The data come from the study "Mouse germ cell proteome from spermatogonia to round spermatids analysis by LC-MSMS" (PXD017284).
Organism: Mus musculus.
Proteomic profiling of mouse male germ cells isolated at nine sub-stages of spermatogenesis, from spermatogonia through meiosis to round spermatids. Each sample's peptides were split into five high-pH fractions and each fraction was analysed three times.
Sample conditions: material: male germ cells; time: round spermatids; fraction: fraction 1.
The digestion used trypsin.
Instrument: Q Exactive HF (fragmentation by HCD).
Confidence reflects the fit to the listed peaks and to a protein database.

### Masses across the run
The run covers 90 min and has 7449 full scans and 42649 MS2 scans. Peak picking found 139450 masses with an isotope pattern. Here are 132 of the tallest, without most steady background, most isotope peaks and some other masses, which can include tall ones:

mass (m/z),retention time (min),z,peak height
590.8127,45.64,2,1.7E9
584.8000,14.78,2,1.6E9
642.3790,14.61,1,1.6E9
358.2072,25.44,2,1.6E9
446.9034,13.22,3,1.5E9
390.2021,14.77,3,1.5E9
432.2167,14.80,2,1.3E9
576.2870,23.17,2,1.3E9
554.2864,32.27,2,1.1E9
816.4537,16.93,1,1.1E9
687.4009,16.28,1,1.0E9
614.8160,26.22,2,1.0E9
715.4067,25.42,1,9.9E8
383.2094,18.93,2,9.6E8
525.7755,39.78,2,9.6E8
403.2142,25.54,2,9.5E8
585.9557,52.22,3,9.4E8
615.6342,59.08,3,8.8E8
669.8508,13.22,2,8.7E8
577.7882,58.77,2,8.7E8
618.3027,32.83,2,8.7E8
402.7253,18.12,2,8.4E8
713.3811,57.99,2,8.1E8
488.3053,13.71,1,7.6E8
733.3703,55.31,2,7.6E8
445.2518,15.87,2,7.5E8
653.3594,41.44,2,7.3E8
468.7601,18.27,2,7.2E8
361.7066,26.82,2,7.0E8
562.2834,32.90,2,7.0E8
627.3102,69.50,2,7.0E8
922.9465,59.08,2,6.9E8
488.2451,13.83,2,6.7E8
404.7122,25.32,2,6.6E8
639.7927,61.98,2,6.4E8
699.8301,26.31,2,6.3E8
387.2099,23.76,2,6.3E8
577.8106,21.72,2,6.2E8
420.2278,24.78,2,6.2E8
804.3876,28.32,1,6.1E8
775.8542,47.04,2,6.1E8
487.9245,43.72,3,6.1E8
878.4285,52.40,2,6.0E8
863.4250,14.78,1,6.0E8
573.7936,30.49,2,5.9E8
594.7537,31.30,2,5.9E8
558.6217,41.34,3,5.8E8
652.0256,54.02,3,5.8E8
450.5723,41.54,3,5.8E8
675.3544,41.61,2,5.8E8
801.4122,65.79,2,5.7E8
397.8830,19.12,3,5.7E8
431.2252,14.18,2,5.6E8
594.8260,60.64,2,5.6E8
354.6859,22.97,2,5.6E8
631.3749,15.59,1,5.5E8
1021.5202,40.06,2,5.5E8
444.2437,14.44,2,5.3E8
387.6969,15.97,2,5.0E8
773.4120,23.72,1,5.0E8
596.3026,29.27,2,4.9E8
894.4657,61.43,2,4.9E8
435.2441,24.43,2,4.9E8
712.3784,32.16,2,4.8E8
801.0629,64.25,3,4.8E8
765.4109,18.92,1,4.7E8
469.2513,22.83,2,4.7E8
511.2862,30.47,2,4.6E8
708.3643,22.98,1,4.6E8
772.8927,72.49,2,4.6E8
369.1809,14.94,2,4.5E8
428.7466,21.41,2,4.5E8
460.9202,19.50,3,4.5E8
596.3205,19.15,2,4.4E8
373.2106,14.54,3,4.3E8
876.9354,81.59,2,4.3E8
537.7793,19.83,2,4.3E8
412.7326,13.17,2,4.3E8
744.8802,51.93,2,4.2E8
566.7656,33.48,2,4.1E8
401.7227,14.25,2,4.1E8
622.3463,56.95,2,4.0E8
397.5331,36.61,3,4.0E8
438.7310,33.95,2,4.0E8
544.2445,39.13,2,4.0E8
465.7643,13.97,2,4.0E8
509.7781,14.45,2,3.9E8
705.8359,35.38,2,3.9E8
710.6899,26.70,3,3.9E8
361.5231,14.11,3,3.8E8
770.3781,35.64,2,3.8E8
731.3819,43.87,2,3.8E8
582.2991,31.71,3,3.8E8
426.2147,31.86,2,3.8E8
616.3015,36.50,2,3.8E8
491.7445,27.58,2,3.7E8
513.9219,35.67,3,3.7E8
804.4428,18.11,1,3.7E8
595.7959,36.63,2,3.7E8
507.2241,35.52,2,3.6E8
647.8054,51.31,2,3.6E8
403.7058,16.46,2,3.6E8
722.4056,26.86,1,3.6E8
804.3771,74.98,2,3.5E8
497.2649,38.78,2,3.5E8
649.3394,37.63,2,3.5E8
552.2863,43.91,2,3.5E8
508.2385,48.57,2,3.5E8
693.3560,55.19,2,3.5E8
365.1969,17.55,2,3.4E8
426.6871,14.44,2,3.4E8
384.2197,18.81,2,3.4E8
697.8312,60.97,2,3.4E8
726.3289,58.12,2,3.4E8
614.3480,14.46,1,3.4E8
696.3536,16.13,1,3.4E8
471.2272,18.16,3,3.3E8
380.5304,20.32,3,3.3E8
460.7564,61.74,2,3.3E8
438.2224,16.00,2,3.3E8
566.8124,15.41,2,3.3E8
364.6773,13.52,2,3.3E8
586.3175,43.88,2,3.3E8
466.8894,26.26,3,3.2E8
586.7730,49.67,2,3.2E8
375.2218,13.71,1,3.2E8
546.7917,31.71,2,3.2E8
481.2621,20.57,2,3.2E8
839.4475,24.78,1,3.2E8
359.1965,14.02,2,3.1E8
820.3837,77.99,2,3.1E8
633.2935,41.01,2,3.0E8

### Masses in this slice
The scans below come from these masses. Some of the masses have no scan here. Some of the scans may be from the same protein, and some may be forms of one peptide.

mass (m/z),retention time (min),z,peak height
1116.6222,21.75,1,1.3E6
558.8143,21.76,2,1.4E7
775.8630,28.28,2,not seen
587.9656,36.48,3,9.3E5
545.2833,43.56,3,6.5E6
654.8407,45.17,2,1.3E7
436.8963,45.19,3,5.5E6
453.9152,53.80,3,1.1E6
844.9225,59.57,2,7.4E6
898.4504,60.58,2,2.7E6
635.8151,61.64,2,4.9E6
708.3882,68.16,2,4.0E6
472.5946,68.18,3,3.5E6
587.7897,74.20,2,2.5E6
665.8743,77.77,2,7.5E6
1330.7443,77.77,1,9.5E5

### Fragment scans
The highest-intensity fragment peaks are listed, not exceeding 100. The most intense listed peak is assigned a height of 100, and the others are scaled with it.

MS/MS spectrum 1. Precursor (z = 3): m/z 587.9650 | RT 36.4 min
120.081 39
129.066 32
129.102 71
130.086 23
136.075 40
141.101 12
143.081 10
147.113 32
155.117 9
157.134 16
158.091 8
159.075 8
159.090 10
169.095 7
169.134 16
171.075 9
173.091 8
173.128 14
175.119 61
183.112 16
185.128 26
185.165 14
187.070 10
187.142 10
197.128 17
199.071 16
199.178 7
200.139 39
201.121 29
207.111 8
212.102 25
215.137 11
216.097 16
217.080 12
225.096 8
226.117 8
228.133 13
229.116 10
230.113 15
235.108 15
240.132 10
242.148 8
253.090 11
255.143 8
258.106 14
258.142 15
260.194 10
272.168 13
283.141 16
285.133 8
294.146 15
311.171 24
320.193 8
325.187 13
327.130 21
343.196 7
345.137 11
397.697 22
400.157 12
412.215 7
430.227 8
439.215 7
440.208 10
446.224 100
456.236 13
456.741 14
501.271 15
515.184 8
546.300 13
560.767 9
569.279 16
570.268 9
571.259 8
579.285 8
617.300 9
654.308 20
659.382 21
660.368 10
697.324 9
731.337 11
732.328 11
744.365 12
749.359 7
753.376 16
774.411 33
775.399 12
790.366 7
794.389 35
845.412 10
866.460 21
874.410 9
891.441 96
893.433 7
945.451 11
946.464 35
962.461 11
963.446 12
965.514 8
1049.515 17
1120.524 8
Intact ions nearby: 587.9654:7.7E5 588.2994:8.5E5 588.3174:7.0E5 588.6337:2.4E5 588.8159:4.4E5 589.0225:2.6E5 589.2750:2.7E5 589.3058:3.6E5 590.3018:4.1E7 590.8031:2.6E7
Likeliest peptide: GAESILAASAPPQHQER
Match confidence: near certain
Other possibilities: -
Protein: Ataxin-2-like protein (Atxn2l, Q7TQH0)
Fragment assignments: 175.12 = y1+ | 569.28 = y4+ | 697.32 = y5+ | 794.39 = y6+ | 397.70 = y6++ | 891.44 = y7+ | 446.22 = y7++ | 1049.52 = y9+ | 560.77 = y10++ | 129.07 = b2+ | 258.11 = b3+ | 345.14 = b4+ | 158.09 = y1-NH3+ | 874.41 = y7-NH3+ | 945.45 = y8-NH3+ | 327.13 = b4-H2O+ | 440.21 = b5-H2O+ | 230.11 = a3+ | 343.20 = internal LAAS

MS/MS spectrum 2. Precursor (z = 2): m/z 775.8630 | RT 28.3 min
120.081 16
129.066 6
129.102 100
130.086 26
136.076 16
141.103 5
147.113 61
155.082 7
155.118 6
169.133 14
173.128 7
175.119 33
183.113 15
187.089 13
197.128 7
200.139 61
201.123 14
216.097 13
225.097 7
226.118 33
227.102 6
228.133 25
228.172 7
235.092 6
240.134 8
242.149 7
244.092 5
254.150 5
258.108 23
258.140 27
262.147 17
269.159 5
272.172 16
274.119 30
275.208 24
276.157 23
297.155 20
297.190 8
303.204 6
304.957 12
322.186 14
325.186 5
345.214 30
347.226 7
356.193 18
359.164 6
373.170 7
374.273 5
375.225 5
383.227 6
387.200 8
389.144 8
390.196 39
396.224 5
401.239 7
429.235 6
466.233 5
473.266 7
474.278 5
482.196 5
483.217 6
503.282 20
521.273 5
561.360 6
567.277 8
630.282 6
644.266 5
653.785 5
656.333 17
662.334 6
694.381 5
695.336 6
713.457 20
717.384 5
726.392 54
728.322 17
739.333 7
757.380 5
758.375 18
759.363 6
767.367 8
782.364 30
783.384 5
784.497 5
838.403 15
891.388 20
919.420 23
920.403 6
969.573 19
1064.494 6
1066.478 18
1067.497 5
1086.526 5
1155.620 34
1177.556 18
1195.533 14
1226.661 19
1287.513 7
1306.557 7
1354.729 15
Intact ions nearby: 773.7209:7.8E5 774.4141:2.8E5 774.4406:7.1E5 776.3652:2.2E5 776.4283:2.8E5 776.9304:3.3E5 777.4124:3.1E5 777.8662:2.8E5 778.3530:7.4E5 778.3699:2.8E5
Likeliest peptide: NLQEFHSQYQEK
Match confidence: near certain
Other possibilities: -
Protein: Phosphatidylinositol 3-kinase regulatory subunit gamma (Pik3r3, Q64143)
Fragment assignments: 147.11 = y1+ | 276.16 = y2+ | 567.28 = y4+ | 695.34 = y5+ | 782.36 = y6+ | 919.42 = y7+ | 1066.48 = y8+ | 1195.53 = y9+ | 228.13 = b2+ | 356.19 = b3+ | 129.10 = y1-H2O+ | 130.09 = y1-NH3+ | 1306.56 = y10-NH3+ | 653.79 = y10-NH3++ | 200.14 = a2+ | 120.08 = F immonium | 136.08 = Y immonium
Probably mixed in: VPGAAGEGQAPELVKK, charge 2, m/z 775.93; its peaks: 197.13 = b2+ | 254.15 = b3+ | 275.21 = y2+ | 325.19 = b4+ | 374.27 = y3+ | 396.22 = b5+ | 713.46 = y6+ | 767.37 = b9+ | 838.40 = b10+ | 969.57 = y9+ | 1064.49 = b12+ | 1354.73 = y14+

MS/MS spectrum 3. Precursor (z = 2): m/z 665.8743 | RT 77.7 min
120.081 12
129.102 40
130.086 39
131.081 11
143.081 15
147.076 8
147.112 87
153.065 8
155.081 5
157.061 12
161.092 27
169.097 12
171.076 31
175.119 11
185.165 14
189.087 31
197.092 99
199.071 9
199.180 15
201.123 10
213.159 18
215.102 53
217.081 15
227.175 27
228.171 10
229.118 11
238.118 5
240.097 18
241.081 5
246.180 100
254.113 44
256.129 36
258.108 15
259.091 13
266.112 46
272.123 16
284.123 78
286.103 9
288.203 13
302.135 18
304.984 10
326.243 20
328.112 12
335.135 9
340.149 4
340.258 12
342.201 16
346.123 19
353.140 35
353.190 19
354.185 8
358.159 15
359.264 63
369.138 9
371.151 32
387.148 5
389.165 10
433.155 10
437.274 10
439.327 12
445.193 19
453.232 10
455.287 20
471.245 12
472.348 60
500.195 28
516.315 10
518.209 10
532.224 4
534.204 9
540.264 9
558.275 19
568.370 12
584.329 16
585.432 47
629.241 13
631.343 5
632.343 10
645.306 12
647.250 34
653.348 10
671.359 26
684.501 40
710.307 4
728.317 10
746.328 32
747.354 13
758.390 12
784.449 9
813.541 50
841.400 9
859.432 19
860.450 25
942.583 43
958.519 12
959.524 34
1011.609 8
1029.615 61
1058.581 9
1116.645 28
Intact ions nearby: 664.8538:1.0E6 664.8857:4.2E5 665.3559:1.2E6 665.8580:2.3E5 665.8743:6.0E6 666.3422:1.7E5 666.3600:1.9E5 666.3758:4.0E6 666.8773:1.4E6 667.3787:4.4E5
Likeliest peptide: [+42.0106]-ATSSEEVLLIVK
Match confidence: near certain
Other possibilities: -
Protein: General transcription factor IIH subunit 1 (Gtf2h1, Q9DBA9)
Fragment assignments: 147.11 = y1+ | 246.18 = y2+ | 359.26 = y3+ | 472.35 = y4+ | 585.43 = y5+ | 684.50 = y6+ | 813.54 = y7+ | 942.58 = y8+ | 1029.62 = y9+ | 1116.65 = y10+ | 215.10 = b2+ | 302.14 = b3+ | 389.17 = b4+ | 518.21 = b5+ | 647.25 = b6+ | 129.10 = y1-H2O+ | 130.09 = y1-NH3+ | 228.17 = y2-H2O+ | 1011.61 = y9-H2O+ | 197.09 = b2-H2O+ | 284.12 = b3-H2O+ | 500.20 = b5-H2O+ | 629.24 = b6-H2O+ | 161.09 = internal TS-CO | 171.08 = internal TS-H2O | 185.17 = internal VL-CO | 189.09 = internal TS | 199.07 = internal SE-H2O | 199.18 = internal LL-CO | 201.12 = internal EV-CO | 213.16 = internal VL | 217.08 = internal SE | 227.18 = internal LL | 229.12 = internal EV | 241.08 = internal EE-H2O | 259.09 = internal EE | 326.24 = internal VLL | 328.11 = internal SEE-H2O | 340.15 = internal EEV-H2O | 340.26 = internal LLI | 342.20 = internal EVL | 346.12 = internal SEE | 358.16 = internal EEV | 433.16 = internal SSEE | 439.33 = internal VLLI | 445.19 = internal SEEV | 455.29 = internal EVLL | 471.25 = internal EEVL

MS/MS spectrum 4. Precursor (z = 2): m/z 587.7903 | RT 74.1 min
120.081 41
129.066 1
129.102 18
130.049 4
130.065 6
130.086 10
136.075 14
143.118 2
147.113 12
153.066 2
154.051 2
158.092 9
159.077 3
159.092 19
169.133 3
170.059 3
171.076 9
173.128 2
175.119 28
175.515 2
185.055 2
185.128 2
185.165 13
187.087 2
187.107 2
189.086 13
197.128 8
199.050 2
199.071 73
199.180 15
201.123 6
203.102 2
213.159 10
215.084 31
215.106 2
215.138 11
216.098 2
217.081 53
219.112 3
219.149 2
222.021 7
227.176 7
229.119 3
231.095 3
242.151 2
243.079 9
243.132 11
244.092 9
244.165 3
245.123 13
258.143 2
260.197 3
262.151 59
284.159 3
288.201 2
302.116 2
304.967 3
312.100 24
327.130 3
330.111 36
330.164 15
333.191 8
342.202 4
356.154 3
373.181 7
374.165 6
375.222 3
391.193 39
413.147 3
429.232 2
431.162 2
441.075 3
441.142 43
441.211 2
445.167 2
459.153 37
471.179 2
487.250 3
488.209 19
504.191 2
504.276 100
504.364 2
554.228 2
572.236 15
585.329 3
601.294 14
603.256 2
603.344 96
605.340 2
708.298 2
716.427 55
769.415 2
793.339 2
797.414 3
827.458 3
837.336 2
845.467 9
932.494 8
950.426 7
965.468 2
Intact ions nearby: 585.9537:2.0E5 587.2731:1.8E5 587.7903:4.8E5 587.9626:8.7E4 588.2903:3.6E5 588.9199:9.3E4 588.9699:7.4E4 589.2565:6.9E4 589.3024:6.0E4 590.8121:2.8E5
Likeliest peptide: C[+39.9949]VSELVIESR
Match confidence: likely
Other possibilities: -
Protein: Nuclear pore complex protein Nup93 (Nup93, Q8BJ71), if the peptide is right
Fragment assignments: 175.12 = y1+ | 262.15 = y2+ | 391.19 = y3+ | 504.28 = y4+ | 603.34 = y5+ | 716.43 = y6+ | 845.47 = y7+ | 932.49 = y8+ | 243.08 = b2+ | 330.11 = b3+ | 459.15 = b4+ | 572.24 = b5+ | 158.09 = y1-NH3+ | 245.12 = y2-NH3+ | 373.18 = y3-H2O+ | 374.17 = y3-NH3+ | 487.25 = y4-NH3+ | 585.33 = y5-H2O+ | 827.46 = y7-H2O+ | 312.10 = b3-H2O+ | 441.14 = b4-H2O+ | 554.23 = b5-H2O+ | 215.08 = a2+ | 302.12 = a3+ | 185.17 = internal LV-CO | 187.11 = internal VS | 189.09 = internal SE-CO | 199.07 = internal SE-H2O | 213.16 = internal LV | 215.14 = internal EL-CO | 217.08 = internal SE | 243.13 = internal EL | 330.16 = internal SEL | 342.20 = internal ELV | 429.23 = internal VSEL

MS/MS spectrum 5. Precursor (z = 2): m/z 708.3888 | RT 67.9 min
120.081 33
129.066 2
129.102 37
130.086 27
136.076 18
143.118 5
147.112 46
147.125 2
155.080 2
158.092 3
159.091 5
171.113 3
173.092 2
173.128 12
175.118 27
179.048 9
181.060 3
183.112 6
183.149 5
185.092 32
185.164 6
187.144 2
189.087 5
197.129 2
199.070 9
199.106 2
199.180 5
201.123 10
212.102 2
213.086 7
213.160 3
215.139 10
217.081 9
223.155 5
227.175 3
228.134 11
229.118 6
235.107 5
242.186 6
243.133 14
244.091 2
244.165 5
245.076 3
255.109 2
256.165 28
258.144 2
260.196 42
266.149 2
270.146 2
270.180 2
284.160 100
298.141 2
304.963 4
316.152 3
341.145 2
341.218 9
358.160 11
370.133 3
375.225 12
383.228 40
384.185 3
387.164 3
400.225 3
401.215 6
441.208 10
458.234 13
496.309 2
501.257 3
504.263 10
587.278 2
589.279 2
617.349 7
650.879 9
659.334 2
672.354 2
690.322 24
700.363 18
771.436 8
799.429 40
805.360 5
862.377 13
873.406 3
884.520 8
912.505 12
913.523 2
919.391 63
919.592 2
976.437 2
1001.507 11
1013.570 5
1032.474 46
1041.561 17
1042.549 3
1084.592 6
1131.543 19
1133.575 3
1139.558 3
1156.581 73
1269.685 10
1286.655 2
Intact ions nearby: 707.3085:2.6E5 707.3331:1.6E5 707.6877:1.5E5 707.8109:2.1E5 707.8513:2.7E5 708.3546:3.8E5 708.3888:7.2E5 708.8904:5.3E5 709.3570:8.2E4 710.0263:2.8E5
Likeliest peptide: DRDISLVIEDLK
Match confidence: near certain
Other possibilities: -
Protein: HAUS augmin-like complex subunit 1 (Haus1, Q8BHX1)
Fragment assignments: 147.11 = y1+ | 260.20 = y2+ | 375.23 = y3+ | 504.26 = y4+ | 617.35 = y5+ | 650.88 = y11++ | 387.16 = b3+ | 587.28 = b5+ | 700.36 = b6+ | 799.43 = b7+ | 400.23 = b7++ | 912.51 = b8+ | 1041.56 = b9+ | 1156.58 = b10+ | 1269.69 = b11+ | 129.10 = y1-H2O+ | 130.09 = y1-NH3+ | 242.19 = y2-H2O+ | 255.11 = b2-NH3+ | 370.13 = b3-NH3+ | 1139.56 = b10-NH3+ | 771.44 = a7+ | 884.52 = a8+ | 298.14 = internal DIS-H2O | 316.15 = internal DIS | 358.16 = internal IED

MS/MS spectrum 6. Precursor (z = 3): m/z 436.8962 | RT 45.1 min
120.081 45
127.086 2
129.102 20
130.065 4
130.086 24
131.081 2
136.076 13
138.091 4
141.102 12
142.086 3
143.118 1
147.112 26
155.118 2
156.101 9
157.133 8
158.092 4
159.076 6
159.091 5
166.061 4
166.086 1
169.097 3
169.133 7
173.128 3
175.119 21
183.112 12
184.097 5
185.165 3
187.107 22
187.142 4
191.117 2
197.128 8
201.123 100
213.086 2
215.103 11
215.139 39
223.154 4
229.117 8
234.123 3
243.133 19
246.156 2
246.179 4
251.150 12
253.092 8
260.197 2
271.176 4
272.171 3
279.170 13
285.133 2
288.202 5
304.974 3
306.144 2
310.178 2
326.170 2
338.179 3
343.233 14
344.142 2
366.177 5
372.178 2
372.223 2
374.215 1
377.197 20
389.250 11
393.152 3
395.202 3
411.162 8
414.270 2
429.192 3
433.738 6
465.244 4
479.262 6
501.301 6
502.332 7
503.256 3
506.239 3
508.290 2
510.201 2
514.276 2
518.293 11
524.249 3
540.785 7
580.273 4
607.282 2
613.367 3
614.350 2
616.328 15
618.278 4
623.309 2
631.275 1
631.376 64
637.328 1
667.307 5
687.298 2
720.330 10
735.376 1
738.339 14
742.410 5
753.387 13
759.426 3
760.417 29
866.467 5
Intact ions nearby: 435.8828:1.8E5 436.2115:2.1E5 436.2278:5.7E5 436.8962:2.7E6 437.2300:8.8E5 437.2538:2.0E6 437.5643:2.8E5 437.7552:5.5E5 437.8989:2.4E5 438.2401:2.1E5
Likeliest peptide: DLDVLHDSAPVK
Match confidence: near certain
Other possibilities: -
Protein: Centromere protein Q (Cenpq, Q9CPQ5)
Fragment assignments: 147.11 = y1+ | 246.18 = y2+ | 343.23 = y3+ | 414.27 = y4+ | 501.30 = y5+ | 616.33 = y6+ | 753.39 = y7+ | 377.20 = y7++ | 866.47 = y8+ | 433.74 = y8++ | 540.79 = y10++ | 229.12 = b2+ | 344.14 = b3+ | 129.10 = y1-H2O+ | 130.09 = y1-NH3+ | 735.38 = y7-H2O+ | 338.18 = b6-H2O++ | 201.12 = a2+ | 366.18 = internal LHD | 411.16 = internal HDSA | 465.24 = internal DVLH

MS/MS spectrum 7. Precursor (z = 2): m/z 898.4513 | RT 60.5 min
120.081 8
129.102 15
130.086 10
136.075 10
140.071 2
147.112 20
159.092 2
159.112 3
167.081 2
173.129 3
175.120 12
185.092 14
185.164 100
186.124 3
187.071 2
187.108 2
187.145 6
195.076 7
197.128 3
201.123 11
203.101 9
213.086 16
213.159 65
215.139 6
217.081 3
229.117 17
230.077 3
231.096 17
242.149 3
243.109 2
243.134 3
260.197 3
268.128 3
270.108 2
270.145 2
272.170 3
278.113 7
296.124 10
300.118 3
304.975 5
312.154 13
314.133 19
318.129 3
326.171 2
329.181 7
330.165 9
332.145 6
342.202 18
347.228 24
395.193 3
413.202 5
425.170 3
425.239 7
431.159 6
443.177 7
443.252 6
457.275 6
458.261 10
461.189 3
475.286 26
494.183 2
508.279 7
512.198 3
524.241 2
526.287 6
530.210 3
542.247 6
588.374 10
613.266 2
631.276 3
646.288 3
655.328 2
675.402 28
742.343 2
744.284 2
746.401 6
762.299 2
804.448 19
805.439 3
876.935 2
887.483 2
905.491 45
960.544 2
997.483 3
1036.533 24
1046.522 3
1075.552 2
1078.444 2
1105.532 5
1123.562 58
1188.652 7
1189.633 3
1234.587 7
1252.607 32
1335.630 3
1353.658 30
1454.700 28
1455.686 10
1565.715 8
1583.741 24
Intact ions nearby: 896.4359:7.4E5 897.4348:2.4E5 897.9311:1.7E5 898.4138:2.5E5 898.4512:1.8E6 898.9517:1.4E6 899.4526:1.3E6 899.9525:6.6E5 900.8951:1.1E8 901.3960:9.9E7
Likeliest peptide: IVETTESMTESIQSLK
Match confidence: near certain
Other possibilities: -
Protein: Centromere protein Q (Cenpq, Q9CPQ5)
Fragment assignments: 147.11 = y1+ | 260.20 = y2+ | 347.23 = y3+ | 475.29 = y4+ | 588.37 = y5+ | 675.40 = y6+ | 804.45 = y7+ | 905.49 = y8+ | 1036.53 = y9+ | 1123.56 = y10+ | 1252.61 = y11+ | 1353.66 = y12+ | 1454.70 = y13+ | 1583.74 = y14+ | 213.16 = b2+ | 342.20 = b3+ | 443.25 = b4+ | 129.10 = y1-H2O+ | 130.09 = y1-NH3+ | 457.28 = y4-H2O+ | 458.26 = y4-NH3+ | 887.48 = y8-H2O+ | 1234.59 = y11-H2O+ | 1335.63 = y12-H2O+ | 1565.72 = y14-H2O+ | 425.24 = b4-H2O+ | 526.29 = b5-H2O+ | 655.33 = b6-H2O+ | 185.16 = a2+ | 173.13 = internal SI-CO | 185.09 = internal TT-H2O | 201.12 = internal SI | 203.10 = internal TT | 213.09 = internal ET-H2O | 217.08 = internal ES | 229.12 = internal VE | 231.10 = internal ET | 242.15 = internal IQ | 300.12 = internal TES-H2O | 312.15 = internal VET-H2O | 314.13 = internal ETT-H2O | 318.13 = internal TES | 329.18 = internal SIQ | 330.17 = internal VET | 332.15 = internal ETT | 461.19 = internal ETTE

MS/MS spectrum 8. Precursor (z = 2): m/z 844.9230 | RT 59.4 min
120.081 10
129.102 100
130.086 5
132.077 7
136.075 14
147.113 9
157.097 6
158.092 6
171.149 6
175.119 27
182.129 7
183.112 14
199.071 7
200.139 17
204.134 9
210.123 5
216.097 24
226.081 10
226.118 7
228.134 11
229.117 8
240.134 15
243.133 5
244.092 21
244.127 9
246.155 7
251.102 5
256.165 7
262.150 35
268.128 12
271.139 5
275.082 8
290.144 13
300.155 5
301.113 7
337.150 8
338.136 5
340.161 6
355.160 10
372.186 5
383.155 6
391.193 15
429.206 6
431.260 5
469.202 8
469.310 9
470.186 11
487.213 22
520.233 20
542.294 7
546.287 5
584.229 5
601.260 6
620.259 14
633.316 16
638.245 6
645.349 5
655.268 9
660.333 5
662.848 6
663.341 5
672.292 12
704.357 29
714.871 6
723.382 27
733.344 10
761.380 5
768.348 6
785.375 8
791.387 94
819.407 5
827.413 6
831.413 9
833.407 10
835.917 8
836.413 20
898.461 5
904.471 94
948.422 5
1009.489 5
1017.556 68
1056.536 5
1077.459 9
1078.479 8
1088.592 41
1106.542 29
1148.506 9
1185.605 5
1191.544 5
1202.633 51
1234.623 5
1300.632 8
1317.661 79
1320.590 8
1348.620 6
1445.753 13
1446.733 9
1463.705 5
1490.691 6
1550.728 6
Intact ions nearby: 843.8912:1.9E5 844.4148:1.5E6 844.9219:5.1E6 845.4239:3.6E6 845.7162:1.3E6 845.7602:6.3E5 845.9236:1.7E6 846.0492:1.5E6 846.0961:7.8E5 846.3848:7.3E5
Likeliest peptide: NEKDNALLSAIEESR
Match confidence: near certain
Other possibilities: -
Protein: Nuclear pore complex protein Nup93 (Nup93, Q8BJ71)
Fragment assignments: 175.12 = y1+ | 262.15 = y2+ | 391.19 = y3+ | 520.23 = y4+ | 633.32 = y5+ | 704.36 = y6+ | 791.39 = y7+ | 904.47 = y8+ | 1017.56 = y9+ | 1088.59 = y10+ | 1202.63 = y11+ | 1317.66 = y12+ | 1445.75 = y13+ | 723.38 = y13++ | 244.09 = b2+ | 372.19 = b3+ | 487.21 = b4+ | 601.26 = b5+ | 672.29 = b6+ | 785.38 = b7+ | 898.46 = b8+ | 1056.54 = b10+ | 158.09 = y1-NH3+ | 1185.61 = y11-NH3+ | 1300.63 = y12-NH3+ | 714.87 = y13-NH3++ | 226.08 = b2-H2O+ | 355.16 = b3-NH3+ | 469.20 = b4-H2O+ | 470.19 = b4-NH3+ | 584.23 = b5-NH3+ | 655.27 = b6-NH3+ | 768.35 = b7-NH3+ | 216.10 = a2+ | 835.92 = precursor-H2O++ | 836.41 = precursor-NH3++ | 243.13 = internal IE | 244.13 = internal KD | 301.11 = internal DNA | 429.21 = internal KDNA
Probably mixed in: GVNC[+57.0215]IDYYSGGDKPYLISGADDR, charge 3, m/z 845.72; its peaks: 157.10 = b2+ | 271.14 = b3+ | 290.14 = y2+ | 620.26 = y6+ | 733.34 = y7+ | 1009.49 = y9+ | 1106.54 = y10+ | 1463.71 = y14+

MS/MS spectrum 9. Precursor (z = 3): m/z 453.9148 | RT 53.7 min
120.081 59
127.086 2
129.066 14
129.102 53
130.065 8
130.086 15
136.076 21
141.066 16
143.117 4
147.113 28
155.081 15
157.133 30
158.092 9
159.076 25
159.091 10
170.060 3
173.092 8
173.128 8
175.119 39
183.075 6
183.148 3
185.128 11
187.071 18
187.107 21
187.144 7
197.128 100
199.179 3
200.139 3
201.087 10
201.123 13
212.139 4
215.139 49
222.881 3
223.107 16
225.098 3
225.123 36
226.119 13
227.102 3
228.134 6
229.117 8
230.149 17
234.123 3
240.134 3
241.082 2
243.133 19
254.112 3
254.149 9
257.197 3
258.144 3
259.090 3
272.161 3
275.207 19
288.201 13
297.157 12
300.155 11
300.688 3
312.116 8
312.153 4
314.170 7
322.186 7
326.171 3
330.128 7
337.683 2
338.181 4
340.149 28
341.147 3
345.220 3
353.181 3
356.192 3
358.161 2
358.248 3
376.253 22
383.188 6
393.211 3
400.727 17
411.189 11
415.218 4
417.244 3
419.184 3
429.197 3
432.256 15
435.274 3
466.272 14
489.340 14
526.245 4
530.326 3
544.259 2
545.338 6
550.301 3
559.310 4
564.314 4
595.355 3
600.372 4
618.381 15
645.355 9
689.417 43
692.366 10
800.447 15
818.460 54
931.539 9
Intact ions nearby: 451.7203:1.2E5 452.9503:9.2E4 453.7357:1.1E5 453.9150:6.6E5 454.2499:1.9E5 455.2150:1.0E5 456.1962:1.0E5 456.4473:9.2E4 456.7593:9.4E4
Likeliest peptide: ELDAIEAELTKK
Match confidence: near certain
Other possibilities: -
Protein: HAUS augmin-like complex subunit 1 (Haus1, Q8BHX1)
Fragment assignments: 147.11 = y1+ | 275.21 = y2+ | 376.25 = y3+ | 489.34 = y4+ | 618.38 = y5+ | 689.42 = y6+ | 345.22 = y6++ | 818.46 = y7+ | 931.54 = y8+ | 466.27 = y8++ | 559.31 = y10++ | 243.13 = b2+ | 358.16 = b3+ | 429.20 = b4+ | 129.10 = y1-H2O+ | 130.09 = y1-NH3+ | 257.20 = y2-H2O+ | 358.25 = y3-H2O+ | 600.37 = y5-H2O+ | 300.69 = y5-H2O++ | 800.45 = y7-H2O+ | 400.73 = y7-H2O++ | 550.30 = y10-H2O++ | 225.12 = b2-H2O+ | 340.15 = b3-H2O+ | 411.19 = b4-H2O+ | 215.14 = a2+ | 300.16 = internal LDA | 312.12 = internal EAE-H2O | 314.17 = internal AIE | 330.13 = internal EAE | 415.22 = internal AELT

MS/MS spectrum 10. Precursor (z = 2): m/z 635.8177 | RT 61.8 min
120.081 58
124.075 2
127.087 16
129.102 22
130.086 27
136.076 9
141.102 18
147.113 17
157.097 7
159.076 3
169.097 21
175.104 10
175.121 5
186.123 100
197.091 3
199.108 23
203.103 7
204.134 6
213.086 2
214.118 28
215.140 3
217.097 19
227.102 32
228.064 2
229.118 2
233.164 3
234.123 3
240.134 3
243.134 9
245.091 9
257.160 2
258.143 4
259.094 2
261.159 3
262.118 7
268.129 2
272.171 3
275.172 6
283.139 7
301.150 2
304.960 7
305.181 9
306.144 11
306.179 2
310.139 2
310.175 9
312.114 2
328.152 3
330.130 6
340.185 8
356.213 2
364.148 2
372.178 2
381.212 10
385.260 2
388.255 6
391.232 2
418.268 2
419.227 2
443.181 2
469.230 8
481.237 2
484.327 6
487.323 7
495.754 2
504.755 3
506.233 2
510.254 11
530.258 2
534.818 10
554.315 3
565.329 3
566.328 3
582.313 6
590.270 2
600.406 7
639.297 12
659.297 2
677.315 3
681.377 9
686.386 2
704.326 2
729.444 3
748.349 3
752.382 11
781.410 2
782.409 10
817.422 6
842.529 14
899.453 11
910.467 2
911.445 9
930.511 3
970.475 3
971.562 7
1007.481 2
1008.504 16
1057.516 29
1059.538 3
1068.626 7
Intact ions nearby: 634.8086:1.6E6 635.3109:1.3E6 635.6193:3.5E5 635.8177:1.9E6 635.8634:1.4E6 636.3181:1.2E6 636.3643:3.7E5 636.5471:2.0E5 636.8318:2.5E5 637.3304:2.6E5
Likeliest peptide: NVSAFIEEAYK
Match confidence: near certain
Other possibilities: -
Protein: Centromere protein Q (Cenpq, Q9CPQ5)
Fragment assignments: 147.11 = y1+ | 310.18 = y2+ | 381.21 = y3+ | 510.25 = y4+ | 639.30 = y5+ | 752.38 = y6+ | 899.45 = y7+ | 1057.52 = y9+ | 214.12 = b2+ | 301.15 = b3+ | 129.10 = y1-H2O+ | 130.09 = y1-NH3+ | 197.09 = b2-NH3+ | 283.14 = b3-H2O+ | 186.12 = a2+ | 159.08 = internal SA | 215.14 = internal IE-CO | 233.16 = internal FI-CO | 240.13 = internal VSA-H2O | 243.13 = internal IE | 258.14 = internal VSA | 259.09 = internal EE | 261.16 = internal FI | 306.14 = internal SAF | 330.13 = internal EEA | 364.15 = internal EAY | 372.18 = internal IEE | 419.23 = internal SAFI | 120.08 = F immonium | 136.08 = Y immonium
Probably mixed in: TTPELEIVLQK, charge 2, m/z 635.86; its peaks: 203.10 = b2+ | 275.17 = y2+ | 388.26 = y3+ | 487.32 = y4+ | 600.41 = y5+ | 729.44 = y6+ | 842.53 = y7+ | 1068.63 = y9+

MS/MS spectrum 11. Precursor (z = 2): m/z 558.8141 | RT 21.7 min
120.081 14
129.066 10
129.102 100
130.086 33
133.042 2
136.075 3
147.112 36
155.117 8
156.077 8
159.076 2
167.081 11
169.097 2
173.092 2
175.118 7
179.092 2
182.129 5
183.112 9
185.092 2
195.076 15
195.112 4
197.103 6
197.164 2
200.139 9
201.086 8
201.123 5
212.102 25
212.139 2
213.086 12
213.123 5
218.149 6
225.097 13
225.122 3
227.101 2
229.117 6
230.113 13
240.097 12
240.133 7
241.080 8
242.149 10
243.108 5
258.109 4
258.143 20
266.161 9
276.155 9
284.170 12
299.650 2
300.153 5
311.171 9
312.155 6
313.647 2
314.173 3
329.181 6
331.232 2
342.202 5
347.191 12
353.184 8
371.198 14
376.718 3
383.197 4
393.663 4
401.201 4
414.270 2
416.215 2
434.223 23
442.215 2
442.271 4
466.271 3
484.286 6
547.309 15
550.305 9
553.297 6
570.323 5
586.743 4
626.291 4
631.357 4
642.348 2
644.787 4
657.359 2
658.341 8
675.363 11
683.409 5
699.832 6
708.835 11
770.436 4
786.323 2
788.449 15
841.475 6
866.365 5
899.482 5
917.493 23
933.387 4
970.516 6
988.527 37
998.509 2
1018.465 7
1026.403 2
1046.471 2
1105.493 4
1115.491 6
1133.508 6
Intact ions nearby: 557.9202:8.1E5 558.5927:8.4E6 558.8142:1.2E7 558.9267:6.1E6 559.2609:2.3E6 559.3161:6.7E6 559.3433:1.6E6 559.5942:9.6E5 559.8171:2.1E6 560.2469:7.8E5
Likeliest peptide: KAELQLSAEK
Match confidence: near certain
Other possibilities: -
Protein: HAUS augmin-like complex subunit 1 (Haus1, Q8BHX1)
Fragment assignments: 147.11 = y1+ | 276.16 = y2+ | 347.19 = y3+ | 434.22 = y4+ | 547.31 = y5+ | 675.36 = y6+ | 788.45 = y7+ | 917.49 = y8+ | 988.53 = y9+ | 200.14 = b2+ | 329.18 = b3+ | 570.32 = b5+ | 683.41 = b6+ | 770.44 = b7+ | 841.48 = b8+ | 970.52 = b9+ | 129.10 = y1-H2O+ | 130.09 = y1-NH3+ | 258.14 = y2-H2O+ | 416.22 = y4-H2O+ | 657.36 = y6-H2O+ | 658.34 = y6-NH3+ | 899.48 = y8-H2O+ | 182.13 = b2-H2O+ | 183.11 = b2-NH3+ | 311.17 = b3-H2O+ | 312.16 = b3-NH3+ | 553.30 = b5-NH3+ | 376.72 = b7-H2O++ | 550.31 = precursor-NH3++ | 159.08 = internal SA | 173.09 = internal AE-CO | 201.09 = internal AE | 201.12 = internal LS | 242.15 = internal LQ | 314.17 = internal AEL | 401.20 = internal LSAE

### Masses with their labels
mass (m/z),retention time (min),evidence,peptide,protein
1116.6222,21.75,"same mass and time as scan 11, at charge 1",KAELQLSAEK,Haus1
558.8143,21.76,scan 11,KAELQLSAEK,Haus1
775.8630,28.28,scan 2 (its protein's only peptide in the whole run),NLQEFHSQYQEK,Pik3r3 (rests on one peptide)
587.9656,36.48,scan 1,GAESILAASAPPQHQER,Atxn2l
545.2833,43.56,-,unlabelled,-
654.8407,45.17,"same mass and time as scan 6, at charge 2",DLDVLHDSAPVK,Cenpq
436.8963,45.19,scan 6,DLDVLHDSAPVK,Cenpq
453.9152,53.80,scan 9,ELDAIEAELTKK,Haus1
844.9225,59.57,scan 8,NEKDNALLSAIEESR,Nup93
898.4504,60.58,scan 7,IVETTESMTESIQSLK,Cenpq
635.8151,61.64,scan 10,NVSAFIEEAYK,Cenpq
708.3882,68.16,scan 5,DRDISLVIEDLK,Haus1
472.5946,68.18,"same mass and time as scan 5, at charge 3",DRDISLVIEDLK,Haus1
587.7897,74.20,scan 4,C[+39.9949]VSELVIESR (uncertain),"Nup93, if the peptide is right"
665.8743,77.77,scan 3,[+42.0106]-ATSSEEVLLIVK,Gtf2h1
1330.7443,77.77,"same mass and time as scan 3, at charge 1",[+42.0106]-ATSSEEVLLIVK,Gtf2h1

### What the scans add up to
- Scans 5, 9 and 11: 3 peptides of HAUS augmin-like complex subunit 1 (Haus1, Q8BHX1). These scans cover residues 48-59, 163-172 and 261-272 of its 278 residues.
- Scans 6, 7 and 10: 3 peptides of Centromere protein Q (Cenpq, Q9CPQ5). These scans cover residues 165-180 and 241-263 of its 267 residues.